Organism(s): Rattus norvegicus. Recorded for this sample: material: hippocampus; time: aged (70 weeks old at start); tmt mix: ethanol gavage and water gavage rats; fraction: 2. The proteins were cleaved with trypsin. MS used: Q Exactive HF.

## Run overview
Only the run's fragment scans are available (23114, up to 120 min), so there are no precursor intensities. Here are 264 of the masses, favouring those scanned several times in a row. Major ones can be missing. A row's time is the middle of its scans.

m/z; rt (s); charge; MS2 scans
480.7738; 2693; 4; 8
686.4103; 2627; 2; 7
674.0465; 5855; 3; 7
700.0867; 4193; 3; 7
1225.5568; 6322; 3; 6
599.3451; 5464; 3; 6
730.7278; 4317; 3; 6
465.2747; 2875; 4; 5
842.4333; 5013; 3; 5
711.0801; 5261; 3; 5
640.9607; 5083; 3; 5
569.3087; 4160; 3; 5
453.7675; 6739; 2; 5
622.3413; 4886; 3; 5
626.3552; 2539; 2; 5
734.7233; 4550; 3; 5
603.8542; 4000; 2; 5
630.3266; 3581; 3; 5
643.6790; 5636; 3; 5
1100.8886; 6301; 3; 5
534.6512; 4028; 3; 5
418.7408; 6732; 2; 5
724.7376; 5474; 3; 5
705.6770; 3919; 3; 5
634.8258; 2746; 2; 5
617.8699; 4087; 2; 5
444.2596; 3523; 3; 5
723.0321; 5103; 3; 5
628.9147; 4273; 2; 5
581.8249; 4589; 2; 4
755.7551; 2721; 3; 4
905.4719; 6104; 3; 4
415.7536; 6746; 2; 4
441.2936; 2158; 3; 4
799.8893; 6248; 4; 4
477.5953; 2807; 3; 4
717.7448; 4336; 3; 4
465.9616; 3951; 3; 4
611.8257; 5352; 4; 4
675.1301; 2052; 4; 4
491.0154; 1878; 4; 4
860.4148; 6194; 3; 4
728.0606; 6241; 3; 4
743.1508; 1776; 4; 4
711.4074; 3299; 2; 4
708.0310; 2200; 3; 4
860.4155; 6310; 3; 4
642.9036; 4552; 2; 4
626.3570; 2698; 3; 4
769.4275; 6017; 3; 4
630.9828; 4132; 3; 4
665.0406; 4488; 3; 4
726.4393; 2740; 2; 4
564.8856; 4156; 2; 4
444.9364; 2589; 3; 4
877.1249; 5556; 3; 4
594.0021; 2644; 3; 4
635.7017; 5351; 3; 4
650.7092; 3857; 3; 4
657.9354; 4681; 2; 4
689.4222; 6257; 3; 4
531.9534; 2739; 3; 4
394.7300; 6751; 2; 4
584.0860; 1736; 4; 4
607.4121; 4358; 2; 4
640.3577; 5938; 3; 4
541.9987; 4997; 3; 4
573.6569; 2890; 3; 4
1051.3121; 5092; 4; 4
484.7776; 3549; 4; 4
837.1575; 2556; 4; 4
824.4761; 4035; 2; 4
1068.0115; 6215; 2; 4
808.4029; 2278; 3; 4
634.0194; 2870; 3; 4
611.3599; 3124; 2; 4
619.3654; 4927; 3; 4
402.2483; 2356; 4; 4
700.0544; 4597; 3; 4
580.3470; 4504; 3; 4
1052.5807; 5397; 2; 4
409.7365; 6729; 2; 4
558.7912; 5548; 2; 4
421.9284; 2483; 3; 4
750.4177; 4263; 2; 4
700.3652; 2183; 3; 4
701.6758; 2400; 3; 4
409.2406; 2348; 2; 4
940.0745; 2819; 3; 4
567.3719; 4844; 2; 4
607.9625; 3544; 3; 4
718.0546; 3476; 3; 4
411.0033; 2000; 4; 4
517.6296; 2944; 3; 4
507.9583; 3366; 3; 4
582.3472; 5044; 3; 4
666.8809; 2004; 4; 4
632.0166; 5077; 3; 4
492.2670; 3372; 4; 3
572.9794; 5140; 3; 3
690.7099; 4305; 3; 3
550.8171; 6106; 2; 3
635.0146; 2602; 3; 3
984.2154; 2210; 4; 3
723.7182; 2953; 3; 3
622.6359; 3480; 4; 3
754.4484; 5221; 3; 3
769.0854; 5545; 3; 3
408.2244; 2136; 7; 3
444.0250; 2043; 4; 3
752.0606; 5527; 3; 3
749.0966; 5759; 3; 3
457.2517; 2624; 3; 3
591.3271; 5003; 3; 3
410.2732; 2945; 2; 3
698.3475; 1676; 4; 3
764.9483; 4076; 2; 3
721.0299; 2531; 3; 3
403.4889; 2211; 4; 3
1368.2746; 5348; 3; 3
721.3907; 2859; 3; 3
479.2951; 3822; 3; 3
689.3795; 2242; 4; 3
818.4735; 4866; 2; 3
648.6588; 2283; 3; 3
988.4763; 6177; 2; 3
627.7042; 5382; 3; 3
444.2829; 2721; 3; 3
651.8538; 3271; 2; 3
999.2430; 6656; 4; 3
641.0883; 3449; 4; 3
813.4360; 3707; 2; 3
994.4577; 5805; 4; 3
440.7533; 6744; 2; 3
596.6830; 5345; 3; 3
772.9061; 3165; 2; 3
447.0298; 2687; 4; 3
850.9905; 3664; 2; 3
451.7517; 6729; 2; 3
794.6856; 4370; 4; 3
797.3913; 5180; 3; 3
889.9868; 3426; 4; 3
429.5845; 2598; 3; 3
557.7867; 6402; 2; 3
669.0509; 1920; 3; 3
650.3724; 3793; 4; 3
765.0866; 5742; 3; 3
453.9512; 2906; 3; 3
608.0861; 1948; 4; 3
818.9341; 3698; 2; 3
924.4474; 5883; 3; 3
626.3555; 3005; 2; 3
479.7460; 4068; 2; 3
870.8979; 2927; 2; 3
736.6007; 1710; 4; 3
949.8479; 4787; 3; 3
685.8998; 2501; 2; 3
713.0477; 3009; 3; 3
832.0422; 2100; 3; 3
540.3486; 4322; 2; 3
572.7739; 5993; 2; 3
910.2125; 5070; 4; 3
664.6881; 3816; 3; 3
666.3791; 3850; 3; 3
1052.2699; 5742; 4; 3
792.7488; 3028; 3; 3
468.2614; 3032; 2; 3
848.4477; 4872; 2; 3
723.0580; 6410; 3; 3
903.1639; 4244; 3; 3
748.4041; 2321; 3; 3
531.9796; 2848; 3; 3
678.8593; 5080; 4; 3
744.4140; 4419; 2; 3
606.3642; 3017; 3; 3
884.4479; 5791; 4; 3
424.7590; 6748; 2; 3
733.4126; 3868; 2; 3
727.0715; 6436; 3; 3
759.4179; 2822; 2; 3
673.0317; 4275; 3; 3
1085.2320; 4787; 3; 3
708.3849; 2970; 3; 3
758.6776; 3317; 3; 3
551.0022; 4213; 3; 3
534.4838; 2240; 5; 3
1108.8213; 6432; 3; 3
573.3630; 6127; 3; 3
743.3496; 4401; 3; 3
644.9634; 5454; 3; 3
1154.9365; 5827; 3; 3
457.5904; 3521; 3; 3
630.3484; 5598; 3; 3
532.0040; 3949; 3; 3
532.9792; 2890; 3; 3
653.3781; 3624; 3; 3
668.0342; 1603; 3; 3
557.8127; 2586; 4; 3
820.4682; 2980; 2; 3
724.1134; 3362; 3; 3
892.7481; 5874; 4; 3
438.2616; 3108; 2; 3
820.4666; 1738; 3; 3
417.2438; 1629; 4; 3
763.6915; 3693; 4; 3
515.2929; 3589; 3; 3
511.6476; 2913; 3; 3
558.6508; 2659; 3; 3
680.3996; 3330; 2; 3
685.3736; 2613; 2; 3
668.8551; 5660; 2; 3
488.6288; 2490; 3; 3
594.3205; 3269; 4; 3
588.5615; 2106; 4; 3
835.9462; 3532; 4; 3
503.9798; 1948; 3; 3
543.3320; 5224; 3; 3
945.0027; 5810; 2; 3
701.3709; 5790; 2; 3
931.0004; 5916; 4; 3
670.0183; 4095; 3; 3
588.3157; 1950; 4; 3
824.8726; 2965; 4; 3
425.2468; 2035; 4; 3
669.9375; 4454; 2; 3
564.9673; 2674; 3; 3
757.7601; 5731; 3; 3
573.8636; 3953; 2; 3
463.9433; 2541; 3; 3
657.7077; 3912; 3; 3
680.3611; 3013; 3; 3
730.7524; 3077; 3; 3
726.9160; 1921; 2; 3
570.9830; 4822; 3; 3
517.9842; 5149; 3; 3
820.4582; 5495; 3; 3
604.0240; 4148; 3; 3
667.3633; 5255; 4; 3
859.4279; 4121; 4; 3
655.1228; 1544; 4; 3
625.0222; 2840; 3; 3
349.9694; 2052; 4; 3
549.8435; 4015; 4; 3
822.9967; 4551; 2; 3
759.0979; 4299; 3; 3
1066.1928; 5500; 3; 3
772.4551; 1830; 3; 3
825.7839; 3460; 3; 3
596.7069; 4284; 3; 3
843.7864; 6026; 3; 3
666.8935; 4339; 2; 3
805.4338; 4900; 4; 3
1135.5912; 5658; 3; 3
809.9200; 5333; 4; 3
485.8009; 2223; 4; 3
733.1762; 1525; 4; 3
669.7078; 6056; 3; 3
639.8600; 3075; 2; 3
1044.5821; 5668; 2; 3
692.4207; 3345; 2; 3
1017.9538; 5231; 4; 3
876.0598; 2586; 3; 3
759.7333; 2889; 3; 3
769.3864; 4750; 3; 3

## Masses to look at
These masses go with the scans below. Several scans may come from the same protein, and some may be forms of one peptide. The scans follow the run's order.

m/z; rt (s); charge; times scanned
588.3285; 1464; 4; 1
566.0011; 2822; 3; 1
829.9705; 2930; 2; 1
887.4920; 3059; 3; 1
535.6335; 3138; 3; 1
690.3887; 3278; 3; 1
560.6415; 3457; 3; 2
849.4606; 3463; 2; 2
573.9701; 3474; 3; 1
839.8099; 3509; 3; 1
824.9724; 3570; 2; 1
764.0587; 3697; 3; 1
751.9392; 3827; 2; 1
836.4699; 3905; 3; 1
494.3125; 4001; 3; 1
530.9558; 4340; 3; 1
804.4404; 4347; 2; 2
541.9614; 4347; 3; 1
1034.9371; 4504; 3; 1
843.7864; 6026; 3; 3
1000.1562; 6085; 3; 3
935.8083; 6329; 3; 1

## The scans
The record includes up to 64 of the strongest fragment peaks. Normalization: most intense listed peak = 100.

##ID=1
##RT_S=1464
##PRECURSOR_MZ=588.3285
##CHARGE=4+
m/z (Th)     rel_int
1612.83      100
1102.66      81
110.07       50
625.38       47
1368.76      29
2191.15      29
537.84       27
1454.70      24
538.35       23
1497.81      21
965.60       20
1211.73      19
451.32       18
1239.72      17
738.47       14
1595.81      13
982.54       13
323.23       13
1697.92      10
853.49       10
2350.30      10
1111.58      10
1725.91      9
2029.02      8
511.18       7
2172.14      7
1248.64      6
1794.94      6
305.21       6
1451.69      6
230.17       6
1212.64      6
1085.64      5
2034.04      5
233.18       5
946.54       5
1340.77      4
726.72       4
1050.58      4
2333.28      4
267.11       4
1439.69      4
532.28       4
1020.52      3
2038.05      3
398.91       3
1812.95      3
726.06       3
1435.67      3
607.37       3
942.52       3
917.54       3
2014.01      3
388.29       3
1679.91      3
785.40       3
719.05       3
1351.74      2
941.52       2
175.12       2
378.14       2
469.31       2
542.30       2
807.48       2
Fragment annotation: 110.07: H immonium, 267.11: HE internal, 305.21: intact tag, 451.32: y1, 511.18: HEEN(+0.98) internal, 538.35: y2, 607.37: y3-H2O, 625.38: y3, 738.47: y4, 853.49: y5, 965.60: b3, 982.54: y6, 1085.64: b4-NH3, 1102.66: b4, 1111.58: y7, 1211.73: a5, 1239.72: b5, 1248.64: y8, 1340.77: a6, 1351.74: b6-NH3, 1368.76: b6, 1497.81: b7, 1595.81: b8-NH3, 1612.83: b8, 1697.92: a9, 1725.91: b9, 1794.94: b10-H2O, 1812.95: b10, 2350.30: prec
Candidates:
* (+304.21)-K(+304.21)NNHHEEN(+0.98)ISSK(+304.21) | near certain, 99%
From: Spectrin alpha chain, non-erythrocytic 1 (Sptan1, P16086)

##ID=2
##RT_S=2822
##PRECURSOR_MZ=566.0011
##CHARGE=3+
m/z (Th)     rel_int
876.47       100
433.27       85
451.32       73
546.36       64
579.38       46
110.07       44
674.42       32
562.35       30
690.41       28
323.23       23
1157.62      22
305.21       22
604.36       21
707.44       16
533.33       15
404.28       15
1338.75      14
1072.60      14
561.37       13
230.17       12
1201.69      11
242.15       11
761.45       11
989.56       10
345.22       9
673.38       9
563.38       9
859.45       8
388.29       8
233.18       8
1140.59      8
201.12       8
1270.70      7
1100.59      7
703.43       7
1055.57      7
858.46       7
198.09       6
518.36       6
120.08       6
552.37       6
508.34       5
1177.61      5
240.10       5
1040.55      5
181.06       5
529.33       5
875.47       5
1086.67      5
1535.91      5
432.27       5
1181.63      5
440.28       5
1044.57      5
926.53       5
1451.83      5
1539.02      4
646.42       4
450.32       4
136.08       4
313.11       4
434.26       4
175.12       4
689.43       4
Fragment annotation: 242.15: LQ internal, 305.21: intact tag, 433.27: b1, 451.32: y1, 518.36: a2, 529.33: b2-NH3, 546.36: b2, 561.37: y2-H2O, 562.35: y2-NH3, 579.38: y2, 646.42: a3, 674.42: b3, 689.43: y3-H2O, 690.41: y3-NH3, 707.44: y3, 761.45: b4, 858.46: b5-H2O, 859.45: b5-NH3, 876.47: b5, 989.56: b6, 1100.59: b7-NH3
Candidates:
* (+304.21)-QLQSDLQQK(+304.21) | near certain, 99%
From: IQ motif containing GTPase activating protein 1 (Iqgap1, A0A8I6AJK7)

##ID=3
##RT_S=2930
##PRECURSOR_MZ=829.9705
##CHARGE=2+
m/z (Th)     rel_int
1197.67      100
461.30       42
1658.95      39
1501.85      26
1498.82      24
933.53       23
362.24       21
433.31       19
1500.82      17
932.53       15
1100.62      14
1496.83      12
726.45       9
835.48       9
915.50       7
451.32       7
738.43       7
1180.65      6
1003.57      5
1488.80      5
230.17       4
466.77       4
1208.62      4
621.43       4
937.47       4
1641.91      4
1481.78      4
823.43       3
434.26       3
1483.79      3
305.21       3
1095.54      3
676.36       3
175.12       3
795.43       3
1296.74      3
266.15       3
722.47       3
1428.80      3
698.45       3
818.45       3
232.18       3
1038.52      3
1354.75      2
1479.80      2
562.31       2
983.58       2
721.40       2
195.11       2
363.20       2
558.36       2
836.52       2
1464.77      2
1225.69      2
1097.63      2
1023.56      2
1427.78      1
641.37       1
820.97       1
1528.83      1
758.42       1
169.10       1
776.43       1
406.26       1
Fragment annotation: 305.21: intact tag, 406.26: a1, 433.31: y1-H2O, 434.26: b1, 451.32: y1, 562.31: b2, 621.43: y3, 676.36: b3, 722.47: y4, 795.43: a4, 820.97: prec-H2O++, 823.43: b4, 836.52: y5, 937.47: b5, 983.58: y6, 1038.52: b6, 1095.54: b7, 1097.63: y7, 1208.62: b8, 1225.69: y8
Candidates:
* (+304.21)-Q(+0.98)QNFNTGIK(+304.21) | very likely, 90%
From: Spectrin alpha chain, non-erythrocytic 1 (Sptan1, P16086)

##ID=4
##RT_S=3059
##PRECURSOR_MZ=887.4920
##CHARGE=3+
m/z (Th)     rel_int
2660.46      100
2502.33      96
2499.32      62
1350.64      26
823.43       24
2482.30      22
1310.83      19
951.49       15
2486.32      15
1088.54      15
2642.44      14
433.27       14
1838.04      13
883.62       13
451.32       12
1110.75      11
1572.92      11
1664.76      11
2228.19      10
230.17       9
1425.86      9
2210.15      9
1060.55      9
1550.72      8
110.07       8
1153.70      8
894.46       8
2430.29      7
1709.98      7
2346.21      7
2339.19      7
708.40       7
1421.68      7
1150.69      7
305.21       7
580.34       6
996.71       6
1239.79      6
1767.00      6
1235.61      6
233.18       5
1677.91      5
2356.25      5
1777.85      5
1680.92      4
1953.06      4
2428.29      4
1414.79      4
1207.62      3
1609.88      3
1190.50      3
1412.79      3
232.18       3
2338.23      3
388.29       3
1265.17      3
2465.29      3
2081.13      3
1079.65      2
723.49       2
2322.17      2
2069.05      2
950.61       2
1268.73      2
Fragment annotation: 110.07: H immonium, 305.21: intact tag, 433.27: b1, 451.32: y1, 580.34: b2, 708.40: b3, 823.43: b4, 883.62: y2, 894.46: b5, 951.49: b6, 996.71: y3, 1060.55: a7, 1088.54: b7, 1110.75: y4, 1207.62: a8, 1235.61: b8, 1239.79: y5, 1310.83: y6, 1350.64: b9, 1421.68: b10, 1425.86: y7, 1550.72: b11, 1572.92: y8, 1664.76: b12, 1709.98: y9, 1767.00: y10, 1777.85: b13, 1838.04: y11, 1953.06: y12, 2081.13: y13, 2210.15: b14, 2228.19: y14, 2660.46: prec
Candidates:
* (+304.21)-QFQDAGHFDAENIK(+304.21)K(+304.21) | near certain, 99%
From: Spectrin alpha chain, non-erythrocytic 1 (Sptan1, P16086)

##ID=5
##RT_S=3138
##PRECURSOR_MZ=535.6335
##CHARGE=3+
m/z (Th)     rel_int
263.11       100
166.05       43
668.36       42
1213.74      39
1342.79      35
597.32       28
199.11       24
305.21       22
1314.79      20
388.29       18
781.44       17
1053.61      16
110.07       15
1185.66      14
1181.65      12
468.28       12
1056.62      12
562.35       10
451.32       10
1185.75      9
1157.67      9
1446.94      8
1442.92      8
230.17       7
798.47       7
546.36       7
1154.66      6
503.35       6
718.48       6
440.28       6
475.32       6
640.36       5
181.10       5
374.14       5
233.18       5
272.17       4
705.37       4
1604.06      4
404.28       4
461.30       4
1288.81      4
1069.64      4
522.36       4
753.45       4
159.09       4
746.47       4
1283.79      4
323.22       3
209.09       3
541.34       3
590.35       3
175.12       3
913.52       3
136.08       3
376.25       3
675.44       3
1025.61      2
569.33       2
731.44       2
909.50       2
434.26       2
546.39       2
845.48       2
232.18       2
Fragment annotation: 136.08: Y immonium, 166.05: y1, 199.11: y2-CH4SO, 263.11: y2, 305.21: intact tag, 374.14: y3-H2O, 440.28: a1, 468.28: b1, 546.39: LK(+304.21) internal, 562.35: K(+304.21)E internal, 569.33: a2, 597.32: b2, 640.36: a3, 668.36: b3, 675.44: LK(+304.21)E internal, 746.47: EALK(+304.21) internal, 753.45: a4, 781.44: b4, 1185.75: a5, 1213.74: b5, 1314.79: a6, 1342.79: b6
Candidates:
* (+304.21)-YEALK(+304.21)EPM(+15.99) | near certain, 99%
From: Spectrin alpha chain, non-erythrocytic 1 (Sptan1, P16086)

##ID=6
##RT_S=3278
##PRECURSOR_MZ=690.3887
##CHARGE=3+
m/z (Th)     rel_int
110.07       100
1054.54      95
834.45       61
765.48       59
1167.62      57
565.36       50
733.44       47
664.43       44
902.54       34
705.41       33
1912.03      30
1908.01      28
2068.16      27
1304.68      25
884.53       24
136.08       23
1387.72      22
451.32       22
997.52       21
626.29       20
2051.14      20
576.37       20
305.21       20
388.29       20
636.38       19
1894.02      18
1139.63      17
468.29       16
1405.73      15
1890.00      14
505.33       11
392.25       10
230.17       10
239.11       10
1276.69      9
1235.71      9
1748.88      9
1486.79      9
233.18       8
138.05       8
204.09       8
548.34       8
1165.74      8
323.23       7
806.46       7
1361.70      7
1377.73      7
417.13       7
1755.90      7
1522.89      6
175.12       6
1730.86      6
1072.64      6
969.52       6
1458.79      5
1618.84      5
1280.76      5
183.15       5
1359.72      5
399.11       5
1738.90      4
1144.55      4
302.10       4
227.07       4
Fragment annotation: 110.07: H immonium, 136.08: Y immonium, 239.11: HT internal, 305.21: intact tag, 392.25: b1, 451.32: y1, 505.33: b2, 548.34: y2-NH3, 565.36: y2, 576.37: b3, 664.43: y3, 705.41: b4, 765.48: y4, 806.46: a5, 834.45: b5, 884.53: y5-H2O, 902.54: y5, 969.52: a6, 997.52: b6, 1054.54: b7, 1072.64: y7, 1139.63: a8, 1167.62: b8, 1235.71: y8, 1276.69: a9, 1304.68: b9, 1377.73: a10, 1387.72: b10-H2O, 1405.73: b10, 1486.79: b11-H2O, 1618.84: b12
Candidates:
* (+304.21)-SLAEEYGLHTVNK(+304.21) | near certain, 99%
From: NEDD8-activating enzyme E1 regulatory subunit (Nae1, A1L122)

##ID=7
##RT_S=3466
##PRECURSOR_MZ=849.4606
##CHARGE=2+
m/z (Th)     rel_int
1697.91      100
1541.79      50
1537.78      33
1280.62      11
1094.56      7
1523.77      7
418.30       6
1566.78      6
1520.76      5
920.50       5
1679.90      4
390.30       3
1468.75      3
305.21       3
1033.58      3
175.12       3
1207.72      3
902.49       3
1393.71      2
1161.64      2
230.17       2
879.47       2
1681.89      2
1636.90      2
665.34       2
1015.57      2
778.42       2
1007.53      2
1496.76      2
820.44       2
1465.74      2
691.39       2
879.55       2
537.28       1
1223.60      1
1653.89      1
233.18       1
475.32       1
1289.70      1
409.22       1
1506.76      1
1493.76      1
Fragment annotation: 175.12: y1, 305.21: intact tag, 390.30: a1, 409.22: y3, 418.30: b1, 475.32: b2, 537.28: y4, 665.34: y5, 691.39: b4, 778.42: y6, 879.47: y7, 902.49: b6-H2O, 920.50: b6, 1007.53: y8, 1015.57: b7-H2O, 1033.58: b7, 1094.56: y9, 1161.64: b8, 1223.60: y10, 1280.62: y11, 1289.70: b9, 1697.91: prec
Candidates:
* (+304.21)-LGESQTLQQFSR | near certain, 99%
From: Spectrin alpha chain, non-erythrocytic 1 (Sptan1, P16086)

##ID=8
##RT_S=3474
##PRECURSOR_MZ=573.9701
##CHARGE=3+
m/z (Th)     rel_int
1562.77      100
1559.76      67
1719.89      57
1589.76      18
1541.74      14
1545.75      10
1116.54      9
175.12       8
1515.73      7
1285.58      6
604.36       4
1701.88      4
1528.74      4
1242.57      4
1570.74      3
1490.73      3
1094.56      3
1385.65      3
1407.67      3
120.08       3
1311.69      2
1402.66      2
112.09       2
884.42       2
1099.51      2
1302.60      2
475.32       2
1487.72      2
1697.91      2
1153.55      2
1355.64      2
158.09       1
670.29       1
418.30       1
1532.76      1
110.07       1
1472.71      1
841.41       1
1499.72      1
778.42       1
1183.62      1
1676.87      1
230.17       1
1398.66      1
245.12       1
Fragment annotation: 112.09: R-NH3 immonium, 120.08: F immonium, 158.09: y1-NH3, 175.12: y1, 245.12: y2-NH3, 418.30: b1, 475.32: b2, 778.42: y6, 1094.56: y9, 1183.62: b8, 1285.58: y11-NH3, 1302.60: y11, 1311.69: b9, 1528.74: b11-NH3, 1719.89: prec
Candidates:
* (+304.21)-LGESQTLQQFSR with a sodium ion in place of a proton (+21.982 Da) (unlocalised) | toss-up, 40%
From: Spectrin alpha chain, non-erythrocytic 1 (Sptan1, P16086), if the peptide is right

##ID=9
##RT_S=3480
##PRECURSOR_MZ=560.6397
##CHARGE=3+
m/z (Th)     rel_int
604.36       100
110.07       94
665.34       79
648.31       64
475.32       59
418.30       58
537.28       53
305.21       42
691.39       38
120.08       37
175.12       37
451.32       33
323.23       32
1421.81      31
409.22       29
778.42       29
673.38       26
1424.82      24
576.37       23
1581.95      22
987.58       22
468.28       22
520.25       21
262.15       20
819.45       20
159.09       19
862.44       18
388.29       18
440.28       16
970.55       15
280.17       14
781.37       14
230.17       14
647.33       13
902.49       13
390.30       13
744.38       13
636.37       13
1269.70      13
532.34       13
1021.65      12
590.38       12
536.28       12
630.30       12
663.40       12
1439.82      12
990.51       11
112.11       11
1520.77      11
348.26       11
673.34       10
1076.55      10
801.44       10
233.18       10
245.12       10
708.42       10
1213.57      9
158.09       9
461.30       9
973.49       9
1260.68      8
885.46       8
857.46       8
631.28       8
Compared with scan 7, the neutral mass is about 18.01 Da lighter. Recurring here: that scan's b1, b2, b4, y1, y3, y4, y5 and y6. Shifted by that mass: that scan's b6 to 902.49, y9 to 1076.55.
Fragment annotation: 120.08: F immonium, 158.09: y1-NH3, 175.12: y1, 245.12: y2-NH3, 262.15: y2, 305.21: intact tag, 390.30: a1, 409.22: y3, 418.30: b1, 475.32: b2, 520.25: y4-NH3, 537.28: y4, 576.37: a3, 604.36: b3, 647.33: y5-H2O, 648.31: y5-NH3, 663.40: a4, 665.34: y5, 673.38: b4-H2O, 691.39: b4, 778.42: y6, 801.44: b5-H2O, 819.45: b5, 885.46: b6-NH3, 902.49: b6, 1076.55: y9
Candidates:
* (+304.21)-LGESQT(-18.01)LQQFSR | very likely, 85%
From: Spectrin alpha chain, non-erythrocytic 1 (Sptan1, P16086)

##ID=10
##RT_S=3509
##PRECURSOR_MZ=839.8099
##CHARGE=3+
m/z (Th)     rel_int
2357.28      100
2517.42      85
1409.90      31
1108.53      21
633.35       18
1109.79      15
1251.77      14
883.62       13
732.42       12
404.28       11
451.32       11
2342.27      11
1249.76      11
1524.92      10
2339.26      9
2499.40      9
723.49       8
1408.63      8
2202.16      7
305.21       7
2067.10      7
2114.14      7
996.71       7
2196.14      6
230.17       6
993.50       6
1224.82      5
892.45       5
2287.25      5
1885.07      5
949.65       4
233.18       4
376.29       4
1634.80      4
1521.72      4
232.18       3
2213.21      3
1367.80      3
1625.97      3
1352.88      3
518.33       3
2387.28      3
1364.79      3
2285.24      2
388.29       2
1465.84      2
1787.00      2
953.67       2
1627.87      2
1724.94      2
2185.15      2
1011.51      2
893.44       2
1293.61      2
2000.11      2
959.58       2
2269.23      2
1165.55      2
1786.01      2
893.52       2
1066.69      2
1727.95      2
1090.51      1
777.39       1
Fragment annotation: 305.21: intact tag, 376.29: a1, 404.28: b1, 451.32: y1, 518.33: b2, 633.35: b3, 732.42: b4, 883.62: y2, 892.45: b5, 993.50: b6, 996.71: y3, 1090.51: b7-H2O, 1108.53: b7, 1109.79: y4, 1165.55: b8, 1224.82: y5, 1293.61: b9, 1352.88: y6, 1408.63: b10, 1409.90: y7, 1521.72: b11, 1524.92: y8, 1625.97: y9, 1634.80: b12, 1786.01: y10, 1787.00: y10 M+1, 1885.07: y11, 2000.11: y12, 2067.10: b13, 2114.14: y13, 2517.42: prec
Candidates:
* (+304.21)-VNDVC(+57.02)TN(+0.98)GQDLIK(+304.21)K(+304.21) | near certain, 99%
From: Spectrin alpha chain, non-erythrocytic 1 (Sptan1, P16086)

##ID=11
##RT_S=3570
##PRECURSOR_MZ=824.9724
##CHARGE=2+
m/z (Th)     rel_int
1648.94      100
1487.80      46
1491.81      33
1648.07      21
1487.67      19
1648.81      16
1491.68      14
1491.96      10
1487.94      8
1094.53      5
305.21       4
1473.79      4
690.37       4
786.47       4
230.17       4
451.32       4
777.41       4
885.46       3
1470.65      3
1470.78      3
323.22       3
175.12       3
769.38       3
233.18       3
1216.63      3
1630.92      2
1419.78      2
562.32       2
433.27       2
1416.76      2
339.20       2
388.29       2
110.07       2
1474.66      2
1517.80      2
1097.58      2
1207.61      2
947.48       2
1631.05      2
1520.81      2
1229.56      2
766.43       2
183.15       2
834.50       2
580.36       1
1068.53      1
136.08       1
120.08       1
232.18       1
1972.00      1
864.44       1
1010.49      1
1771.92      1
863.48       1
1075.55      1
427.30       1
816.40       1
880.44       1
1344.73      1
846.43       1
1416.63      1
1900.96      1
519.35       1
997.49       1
Fragment annotation: none made
Candidates: no peptide assigned

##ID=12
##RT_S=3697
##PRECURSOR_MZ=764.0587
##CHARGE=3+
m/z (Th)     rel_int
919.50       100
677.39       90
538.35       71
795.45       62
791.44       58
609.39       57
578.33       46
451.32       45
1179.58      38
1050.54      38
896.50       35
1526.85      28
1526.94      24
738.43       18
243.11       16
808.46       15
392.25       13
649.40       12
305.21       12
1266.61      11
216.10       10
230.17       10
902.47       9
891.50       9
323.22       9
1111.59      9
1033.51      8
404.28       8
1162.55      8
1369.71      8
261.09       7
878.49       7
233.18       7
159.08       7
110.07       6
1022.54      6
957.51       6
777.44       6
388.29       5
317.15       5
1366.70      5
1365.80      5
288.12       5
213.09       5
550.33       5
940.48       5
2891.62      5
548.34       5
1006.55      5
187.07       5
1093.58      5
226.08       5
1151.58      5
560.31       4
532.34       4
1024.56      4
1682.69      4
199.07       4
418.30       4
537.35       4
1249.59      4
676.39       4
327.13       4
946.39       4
Fragment annotation: 159.08: TG internal, 187.07: GE internal, 216.10: SQ internal, 243.11: NQ internal, 261.09: ME internal, 288.12: TGE internal, 305.21: intact tag, 317.15: SQT internal, 392.25: b1, 451.32: y1, 538.35: y2, 550.33: a2, 560.31: b2-H2O, 578.33: b2, 609.39: y3, 649.40: a3, 677.39: b3, 738.43: y4, 777.44: y5-H2O, 791.44: b4, 795.45: y5, 878.49: y6-H2O, 891.50: a5, 896.50: y6, 902.47: b5-NH3, 919.50: b5, 1006.55: y7-H2O, 1022.54: a6, 1024.56: y7, 1033.51: b6-NH3, 1050.54: b6, 1093.58: y8-H2O, 1111.59: y8, 1151.58: a7, 1162.55: b7-NH3, 1179.58: b7, 1249.59: b8-NH3, 1266.61: b8
Candidates:
* (+304.21)-SWVNQMESQTGEASK(+304.21) | near certain, 99%
From: IQ motif containing GTPase activating protein 1 (Iqgap1, A0A8I6AJK7)

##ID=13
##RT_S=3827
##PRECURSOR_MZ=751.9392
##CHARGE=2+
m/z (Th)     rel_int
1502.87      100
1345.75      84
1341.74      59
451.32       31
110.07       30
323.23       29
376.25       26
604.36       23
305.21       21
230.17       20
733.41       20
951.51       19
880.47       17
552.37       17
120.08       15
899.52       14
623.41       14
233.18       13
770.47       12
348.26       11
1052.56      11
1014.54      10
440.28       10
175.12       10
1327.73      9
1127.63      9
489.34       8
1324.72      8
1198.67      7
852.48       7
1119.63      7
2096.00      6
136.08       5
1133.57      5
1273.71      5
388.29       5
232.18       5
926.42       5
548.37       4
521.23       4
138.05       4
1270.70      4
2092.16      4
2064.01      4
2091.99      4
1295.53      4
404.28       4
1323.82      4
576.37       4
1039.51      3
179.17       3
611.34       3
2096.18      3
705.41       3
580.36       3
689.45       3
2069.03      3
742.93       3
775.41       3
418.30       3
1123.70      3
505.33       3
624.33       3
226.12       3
Fragment annotation: 120.08: F immonium, 305.21: intact tag, 348.26: a1, 376.25: b1, 451.32: y1, 489.34: b2, 552.37: y2, 576.37: a3, 604.36: b3, 623.41: y3, 705.41: a4, 733.41: b4, 742.93: prec-H2O++, 770.47: y4, 852.48: a5, 880.47: b5, 899.52: y5, 951.51: b6, 1014.54: y6, 1052.56: b7, 1127.63: y7, 1502.87: prec
Candidates:
* (+304.21)-ALDEFATK(+304.21) | near certain, 99%
From: Spectrin alpha chain, non-erythrocytic 1 (Sptan1, P16086)

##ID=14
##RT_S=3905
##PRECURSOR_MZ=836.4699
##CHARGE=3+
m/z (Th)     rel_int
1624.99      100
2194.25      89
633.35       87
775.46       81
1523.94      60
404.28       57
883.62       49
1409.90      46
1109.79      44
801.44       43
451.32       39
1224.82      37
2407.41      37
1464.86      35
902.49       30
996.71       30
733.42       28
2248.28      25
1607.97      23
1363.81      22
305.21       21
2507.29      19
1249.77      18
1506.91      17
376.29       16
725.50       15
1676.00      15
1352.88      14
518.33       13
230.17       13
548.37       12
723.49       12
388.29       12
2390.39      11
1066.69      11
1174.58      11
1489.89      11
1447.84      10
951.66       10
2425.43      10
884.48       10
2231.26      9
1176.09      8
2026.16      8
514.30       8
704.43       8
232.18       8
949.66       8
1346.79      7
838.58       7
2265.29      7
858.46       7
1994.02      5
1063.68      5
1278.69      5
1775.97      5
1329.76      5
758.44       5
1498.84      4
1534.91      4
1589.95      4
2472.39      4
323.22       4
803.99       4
Against scan 10, the neutral mass is about 10.02 Da lighter. The peaks in common include that scan's b3, y1, y2, y3, y4, y5, y6 and y7. Shifted by that mass: that scan's y10 to 1775.97.
Fragment annotation: 305.21: intact tag, 376.29: a1, 404.28: b1, 451.32: y1, 518.33: b2, 633.35: b3, 803.99: y9-H2O++, 883.62: y2, 996.71: y3, 1109.79: y4, 1224.82: y5, 1352.88: y6, 1409.90: y7, 1506.91: y8-NH3, 1523.94: y8, 1607.97: y9-NH3, 1624.99: y9, 1775.97: y10
Candidates:
* (+304.21)-VNDVC(+47.98)TNGQDLIK(+304.21)K(+304.21) | very likely, 90%
From: Spectrin alpha chain, non-erythrocytic 1 (Sptan1, P16086)

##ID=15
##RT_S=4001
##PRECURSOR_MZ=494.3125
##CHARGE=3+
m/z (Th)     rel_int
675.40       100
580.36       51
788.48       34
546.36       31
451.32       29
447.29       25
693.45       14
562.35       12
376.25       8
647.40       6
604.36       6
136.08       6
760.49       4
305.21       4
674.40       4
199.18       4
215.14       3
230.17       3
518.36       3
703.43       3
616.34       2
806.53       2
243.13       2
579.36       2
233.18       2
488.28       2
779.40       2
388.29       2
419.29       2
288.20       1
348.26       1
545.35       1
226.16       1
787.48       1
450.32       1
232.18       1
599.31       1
Fragment annotation: 215.14: EL-CO internal, 226.16: y1++, 243.13: EL internal, 305.21: intact tag, 348.26: a1, 376.25: b1, 419.29: a2, 447.29: b2, 451.32: y1, 518.36: a3, 546.36: b3, 562.35: y2-H2O, 580.36: y2, 647.40: a4, 675.40: b4, 693.45: y3, 760.49: a5, 788.48: b5, 806.53: y4
Candidates:
* (+304.21)-AAVELIEK(+304.21) | near certain, 99%
From: Monofunctional C1-tetrahydrofolate synthase, mitochondrial (Mthfd1l, B2GUZ3)

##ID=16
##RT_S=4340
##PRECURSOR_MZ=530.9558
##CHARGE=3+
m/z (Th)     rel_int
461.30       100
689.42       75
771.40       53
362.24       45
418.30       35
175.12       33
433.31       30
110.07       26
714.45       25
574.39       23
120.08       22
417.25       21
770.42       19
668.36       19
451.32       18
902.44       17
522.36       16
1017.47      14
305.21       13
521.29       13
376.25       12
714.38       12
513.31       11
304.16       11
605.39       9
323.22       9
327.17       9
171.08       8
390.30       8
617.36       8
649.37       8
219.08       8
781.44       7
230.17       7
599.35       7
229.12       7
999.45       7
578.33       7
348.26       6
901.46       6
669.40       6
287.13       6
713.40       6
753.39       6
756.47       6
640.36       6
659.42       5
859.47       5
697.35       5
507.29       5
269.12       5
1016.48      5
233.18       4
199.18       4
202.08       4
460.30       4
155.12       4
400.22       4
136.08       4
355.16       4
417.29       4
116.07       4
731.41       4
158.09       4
Fragment annotation: 158.09: y1-NH3, 175.12: y1, 229.12: ID internal, 287.13: y2-NH3, 304.16: y2, 305.21: intact tag, 355.16: GN(-17.03)SL internal, 362.24: b1, 400.22: y3-NH3, 417.25: y3, 433.31: a2, 461.30: b2, 574.39: b3, 599.35: y5-H2O, 617.36: y5, 689.42: b4, 697.35: y6-NH3, 714.38: y6, 753.39: y7-H2O, 771.40: y7, 859.47: b6-H2O, 902.44: y8, 999.45: y9-H2O, 1017.47: y9
Candidates:
* (+304.21)-GVIDMGN(-17.03)SLIER | likely, 70%
From: Spectrin alpha chain, non-erythrocytic 1 (Sptan1, P16086), if the peptide is right

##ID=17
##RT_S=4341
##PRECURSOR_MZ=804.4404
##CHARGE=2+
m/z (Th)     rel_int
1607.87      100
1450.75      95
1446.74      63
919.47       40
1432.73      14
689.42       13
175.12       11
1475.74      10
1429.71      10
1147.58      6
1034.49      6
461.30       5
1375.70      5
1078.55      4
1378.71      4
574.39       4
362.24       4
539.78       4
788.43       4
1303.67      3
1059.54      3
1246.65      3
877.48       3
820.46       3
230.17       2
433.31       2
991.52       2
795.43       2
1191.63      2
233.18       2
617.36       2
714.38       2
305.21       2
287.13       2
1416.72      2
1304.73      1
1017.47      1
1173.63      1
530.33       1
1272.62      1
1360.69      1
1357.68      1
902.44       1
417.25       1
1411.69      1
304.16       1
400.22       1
Fragment annotation: 175.12: y1, 287.13: y2-NH3, 304.16: y2, 305.21: intact tag, 362.24: b1, 400.22: y3-NH3, 417.25: y3, 433.31: a2, 461.30: b2, 530.33: y4, 574.39: b3, 617.36: y5, 689.42: b4, 714.38: y6-NH3, 788.43: y7, 795.43: prec-H2O++, 820.46: b5, 877.48: b6, 902.44: y8-NH3, 919.47: y8, 991.52: b7, 1017.47: y9-NH3, 1034.49: y9, 1078.55: b8, 1147.58: y10, 1173.63: b9-H2O, 1191.63: b9, 1246.65: y11, 1304.73: b10, 1607.87: prec
Candidates:
* (+304.21)-GVIDMGNSLIER | near certain, 99%
From: Spectrin alpha chain, non-erythrocytic 1 (Sptan1, P16086)

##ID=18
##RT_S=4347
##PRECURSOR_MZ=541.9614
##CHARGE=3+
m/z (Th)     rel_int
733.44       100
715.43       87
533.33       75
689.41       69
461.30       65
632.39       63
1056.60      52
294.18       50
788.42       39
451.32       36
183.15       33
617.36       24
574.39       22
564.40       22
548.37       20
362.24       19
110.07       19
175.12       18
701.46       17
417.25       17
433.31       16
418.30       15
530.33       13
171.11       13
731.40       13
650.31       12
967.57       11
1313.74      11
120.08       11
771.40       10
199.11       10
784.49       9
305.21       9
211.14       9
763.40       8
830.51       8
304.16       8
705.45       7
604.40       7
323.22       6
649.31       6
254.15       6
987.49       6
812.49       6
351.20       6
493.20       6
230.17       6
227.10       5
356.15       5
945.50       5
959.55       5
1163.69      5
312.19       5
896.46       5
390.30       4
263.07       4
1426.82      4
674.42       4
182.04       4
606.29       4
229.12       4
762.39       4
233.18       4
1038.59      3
Against scan 17, this peptide measures about 16.00 Da heavier. Recurring here: scan 17's b3, b4, y1, y2, y3, y4, y5 and y7.
Fragment annotation: 175.12: y1, 304.16: y2, 305.21: intact tag, 362.24: b1, 417.25: y3, 433.31: a2, 461.30: b2, 530.33: y4, 574.39: b3, 617.36: y5, 689.41: b4, 731.40: y6, 771.40: y7-NH3, 788.42: y7
Candidates:
* (+304.21)-GVIDM(+15.99)GNSLIER | near certain, 99%
From: Spectrin alpha chain, non-erythrocytic 1 (Sptan1, P16086)

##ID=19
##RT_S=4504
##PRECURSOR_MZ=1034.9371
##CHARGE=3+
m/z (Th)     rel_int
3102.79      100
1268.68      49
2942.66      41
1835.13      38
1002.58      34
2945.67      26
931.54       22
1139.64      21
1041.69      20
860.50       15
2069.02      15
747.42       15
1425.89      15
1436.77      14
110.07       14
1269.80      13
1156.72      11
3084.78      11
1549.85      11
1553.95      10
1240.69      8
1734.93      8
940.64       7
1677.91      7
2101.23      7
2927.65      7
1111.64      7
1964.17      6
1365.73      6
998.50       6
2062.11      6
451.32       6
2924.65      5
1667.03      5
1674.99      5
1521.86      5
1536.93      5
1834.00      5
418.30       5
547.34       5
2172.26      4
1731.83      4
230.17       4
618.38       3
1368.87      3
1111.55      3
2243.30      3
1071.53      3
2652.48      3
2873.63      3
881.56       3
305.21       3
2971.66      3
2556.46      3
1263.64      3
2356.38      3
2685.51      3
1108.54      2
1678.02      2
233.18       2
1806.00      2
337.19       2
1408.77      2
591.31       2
Fragment annotation: 110.07: H immonium, 305.21: intact tag, 418.30: b1, 451.32: y1, 547.34: b2, 618.38: b3, 747.42: b4, 860.50: b5, 931.54: b6, 940.64: y3, 1002.58: b7, 1041.69: y4, 1111.64: a8, 1139.64: b8, 1156.72: y5, 1240.69: a9, 1268.68: b9, 1269.80: y6, 1365.73: b10, 1368.87: y7, 1408.77: a11, 1425.89: y8, 1436.77: b11, 1521.86: a12, 1536.93: y9-NH3, 1549.85: b12, 1553.95: y9, 1667.03: y10, 1677.91: b13, 1734.93: b14, 1806.00: a15, 1834.00: b15, 1835.13: y12, 1964.17: y13, 2062.11: b17, 2101.23: y14, 2172.26: y15, 2243.30: y16, 2356.38: y17, 2556.46: y19, 2652.48: b20, 2685.51: y20, 3102.79: prec
Candidates:
* (+304.21)-LEAELAAHEPAIQGVLDTGK(+304.21)K(+304.21) | near certain, 99%
From: Spectrin alpha chain, non-erythrocytic 1 (Sptan1, P16086)

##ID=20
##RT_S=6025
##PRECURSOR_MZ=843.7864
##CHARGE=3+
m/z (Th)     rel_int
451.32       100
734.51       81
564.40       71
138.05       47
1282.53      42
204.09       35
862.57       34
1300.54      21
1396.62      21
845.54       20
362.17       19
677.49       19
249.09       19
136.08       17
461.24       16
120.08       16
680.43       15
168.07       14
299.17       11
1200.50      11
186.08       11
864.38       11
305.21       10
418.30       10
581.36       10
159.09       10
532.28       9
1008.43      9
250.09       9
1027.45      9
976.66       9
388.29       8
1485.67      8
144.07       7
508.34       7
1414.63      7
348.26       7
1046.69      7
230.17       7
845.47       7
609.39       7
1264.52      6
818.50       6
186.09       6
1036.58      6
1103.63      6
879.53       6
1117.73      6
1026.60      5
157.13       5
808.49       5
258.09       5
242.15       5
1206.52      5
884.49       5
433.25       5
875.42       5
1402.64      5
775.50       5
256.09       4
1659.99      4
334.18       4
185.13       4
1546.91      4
Fragment annotation: 136.08: Y immonium, 157.13: LA-CO internal, 185.13: LA internal, 186.09: QG internal, 242.15: IQ internal, 249.09: b2, 299.17: IQG internal, 305.21: intact tag, 334.18: a3, 362.17: b3, 433.25: a4, 451.32: y1, 461.24: b4, 532.28: b5, 564.40: y2, 677.49: y3, 734.51: y4, 845.54: y5-NH3, 862.57: y5, 1008.43: b9-H2O, 1046.69: y7, 1117.73: y8
Candidates:
* M(+15.99)TLVASEDYGDTLAAIQGLLK(+304.21) | near certain, 99%
From: Spectrin alpha chain, non-erythrocytic 1 (Sptan1, P16086)

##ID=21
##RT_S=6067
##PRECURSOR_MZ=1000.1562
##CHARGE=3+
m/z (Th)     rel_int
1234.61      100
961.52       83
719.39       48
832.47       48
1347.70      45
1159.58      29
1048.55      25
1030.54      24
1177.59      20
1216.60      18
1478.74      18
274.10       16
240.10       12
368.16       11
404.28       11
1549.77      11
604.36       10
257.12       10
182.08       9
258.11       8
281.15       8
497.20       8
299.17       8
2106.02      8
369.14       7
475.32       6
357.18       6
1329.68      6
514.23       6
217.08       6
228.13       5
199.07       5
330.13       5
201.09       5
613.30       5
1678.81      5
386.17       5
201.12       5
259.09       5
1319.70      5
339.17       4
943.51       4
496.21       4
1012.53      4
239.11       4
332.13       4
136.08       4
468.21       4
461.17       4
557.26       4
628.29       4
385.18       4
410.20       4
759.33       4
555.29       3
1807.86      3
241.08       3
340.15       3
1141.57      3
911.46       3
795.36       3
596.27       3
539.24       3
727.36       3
Fragment annotation: 136.08: Y immonium, 182.08: y1, 199.07: ES-H2O internal, 201.09: AE internal, 217.08: ES internal, 228.13: VQ internal, 240.10: QE-H2O internal, 241.08: EE-H2O internal, 257.12: QQ internal, 258.11: QE internal, 259.09: EE internal, 274.10: SEG internal, 281.15: y2, 299.17: VQA internal, 330.13: AEE internal, 332.13: MAE internal, 339.17: EVQ-H2O internal, 357.18: EVQ internal, 368.16: QQE-H2O internal, 385.18: QQQ internal, 386.17: QQE internal, 404.28: b1, 461.17: MAEE internal, 475.32: b2, 514.23: QQQE internal, 604.36: b3, 719.39: b4, 832.47: b5, 943.51: b6-H2O, 961.52: b6, 1030.54: b7-H2O, 1048.55: b7, 1159.58: b8-H2O, 1177.59: b8, 1216.60: b9-H2O, 1234.61: b9, 1319.70: a10, 1329.68: b10-H2O, 1347.70: b10, 1478.74: b11, 1549.77: b12, 1678.81: b13, 1807.86: b14, 2106.02: b17
Candidates:
* (+304.21)-VAEDLESEGLMAEEVQAVQQQEVY | near certain, 99%
From: Spectrin alpha chain, non-erythrocytic 1 (Sptan1, P16086)

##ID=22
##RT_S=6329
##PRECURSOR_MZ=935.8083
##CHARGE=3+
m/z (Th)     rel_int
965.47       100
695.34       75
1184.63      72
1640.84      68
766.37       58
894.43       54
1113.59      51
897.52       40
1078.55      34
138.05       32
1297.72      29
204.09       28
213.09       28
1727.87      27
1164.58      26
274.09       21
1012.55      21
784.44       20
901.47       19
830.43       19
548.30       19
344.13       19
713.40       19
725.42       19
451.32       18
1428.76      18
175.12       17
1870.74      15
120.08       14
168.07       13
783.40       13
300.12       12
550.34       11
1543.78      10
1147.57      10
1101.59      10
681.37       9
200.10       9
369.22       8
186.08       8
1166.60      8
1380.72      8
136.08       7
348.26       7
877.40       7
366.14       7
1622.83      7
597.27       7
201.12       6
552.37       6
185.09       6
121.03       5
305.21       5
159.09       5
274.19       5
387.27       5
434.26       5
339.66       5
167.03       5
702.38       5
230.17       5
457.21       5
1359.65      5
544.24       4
Fragment annotation: 136.08: Y immonium, 175.12: y1, 185.09: SP internal, 200.10: AQ internal, 201.12: LS internal, 213.09: PD internal, 274.19: y2, 300.12: SPD internal, 305.21: intact tag, 344.13: PDM internal, 387.27: y3, 434.26: b1, 457.21: PDML internal, 548.30: b2, 550.34: y4, 695.34: b3, 702.38: b4-CH4SO, 713.40: y5, 766.37: b4, 784.44: y6, 830.43: b5-CH4SO, 877.40: b5-NH3, 894.43: b5, 897.52: y7, 901.47: b6-CH4SO, 965.47: b6, 1012.55: y8, 1078.55: b7, 1101.59: b8-CH4SO, 1113.59: y9, 1147.57: b8-H2O, 1184.63: y10, 1297.72: y11, 1359.65: b10-H2O, 1428.76: y12, 1543.78: y13, 1622.83: y14-H2O, 1640.84: y14, 1727.87: y15
Candidates:
* (+304.21)-ENM(+15.99)AQALSPDMLATDLAYYLVR | near certain, 99%
From: Argininosuccinate lyase (Asl, P20673)

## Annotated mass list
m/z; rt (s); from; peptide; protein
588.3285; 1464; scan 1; (+304.21)-K(+304.21)NNHHEEN(+0.98)ISSK(+304.21); Sptan1
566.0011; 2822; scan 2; (+304.21)-QLQSDLQQK(+304.21); Iqgap1
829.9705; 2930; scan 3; (+304.21)-Q(+0.98)QNFNTGIK(+304.21); Sptan1
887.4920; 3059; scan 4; (+304.21)-QFQDAGHFDAENIK(+304.21)K(+304.21); Sptan1
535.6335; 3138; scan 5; (+304.21)-YEALK(+304.21)EPM(+15.99); Sptan1
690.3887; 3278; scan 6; (+304.21)-SLAEEYGLHTVNK(+304.21); Nae1
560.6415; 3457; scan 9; (+304.21)-LGESQT(-18.01)LQQFSR; Sptan1
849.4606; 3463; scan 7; (+304.21)-LGESQTLQQFSR; Sptan1
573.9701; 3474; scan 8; (+304.21)-LGESQTLQQFSR, carrying a sodium ion in place of a proton (+21.982 Da) at an undetermined site (only a guess); Sptan1, if the peptide is right
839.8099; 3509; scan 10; (+304.21)-VNDVC(+57.02)TN(+0.98)GQDLIK(+304.21)K(+304.21); Sptan1
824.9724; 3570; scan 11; unknown; -
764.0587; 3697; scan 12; (+304.21)-SWVNQMESQTGEASK(+304.21); Iqgap1
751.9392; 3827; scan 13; (+304.21)-ALDEFATK(+304.21); Sptan1
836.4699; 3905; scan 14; (+304.21)-VNDVC(+47.98)TNGQDLIK(+304.21)K(+304.21); Sptan1
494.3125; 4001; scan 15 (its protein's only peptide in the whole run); (+304.21)-AAVELIEK(+304.21); Mthfd1l (rests on one peptide)
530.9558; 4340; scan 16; (+304.21)-GVIDMGN(-17.03)SLIER (uncertain); Sptan1, if the peptide is right
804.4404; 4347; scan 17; (+304.21)-GVIDMGNSLIER; Sptan1
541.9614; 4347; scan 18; (+304.21)-GVIDM(+15.99)GNSLIER; Sptan1
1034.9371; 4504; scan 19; (+304.21)-LEAELAAHEPAIQGVLDTGK(+304.21)K(+304.21); Sptan1
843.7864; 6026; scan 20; M(+15.99)TLVASEDYGDTLAAIQGLLK(+304.21); Sptan1
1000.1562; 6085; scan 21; (+304.21)-VAEDLESEGLMAEEVQAVQQQEVY; Sptan1
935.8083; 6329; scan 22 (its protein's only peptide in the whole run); (+304.21)-ENM(+15.99)AQALSPDMLATDLAYYLVR; Asl (rests on one peptide)

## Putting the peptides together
- Scans 1, 3, 4, 5, 7, 9, 10, 13, 14, 17, 18, 19, 20 and 21: 11 peptides of Spectrin alpha chain, non-erythrocytic 1 (Sptan1, P16086). These scans cover residues 525-532, 743-757, 766-773, 1153-1176, 1547-1558, 1608-1619, 1660-1668, 1809-1829, 1890-1910 and 1926-1950 of its 2472 residues. Scans 8 and 16 may belong here too.
- Scans 2 and 12: 2 peptides of IQ motif containing GTPase activating protein 1 (Iqgap1, A0A8I6AJK7). These scans cover residues 468-476 and 1216-1230 of its 1776 residues.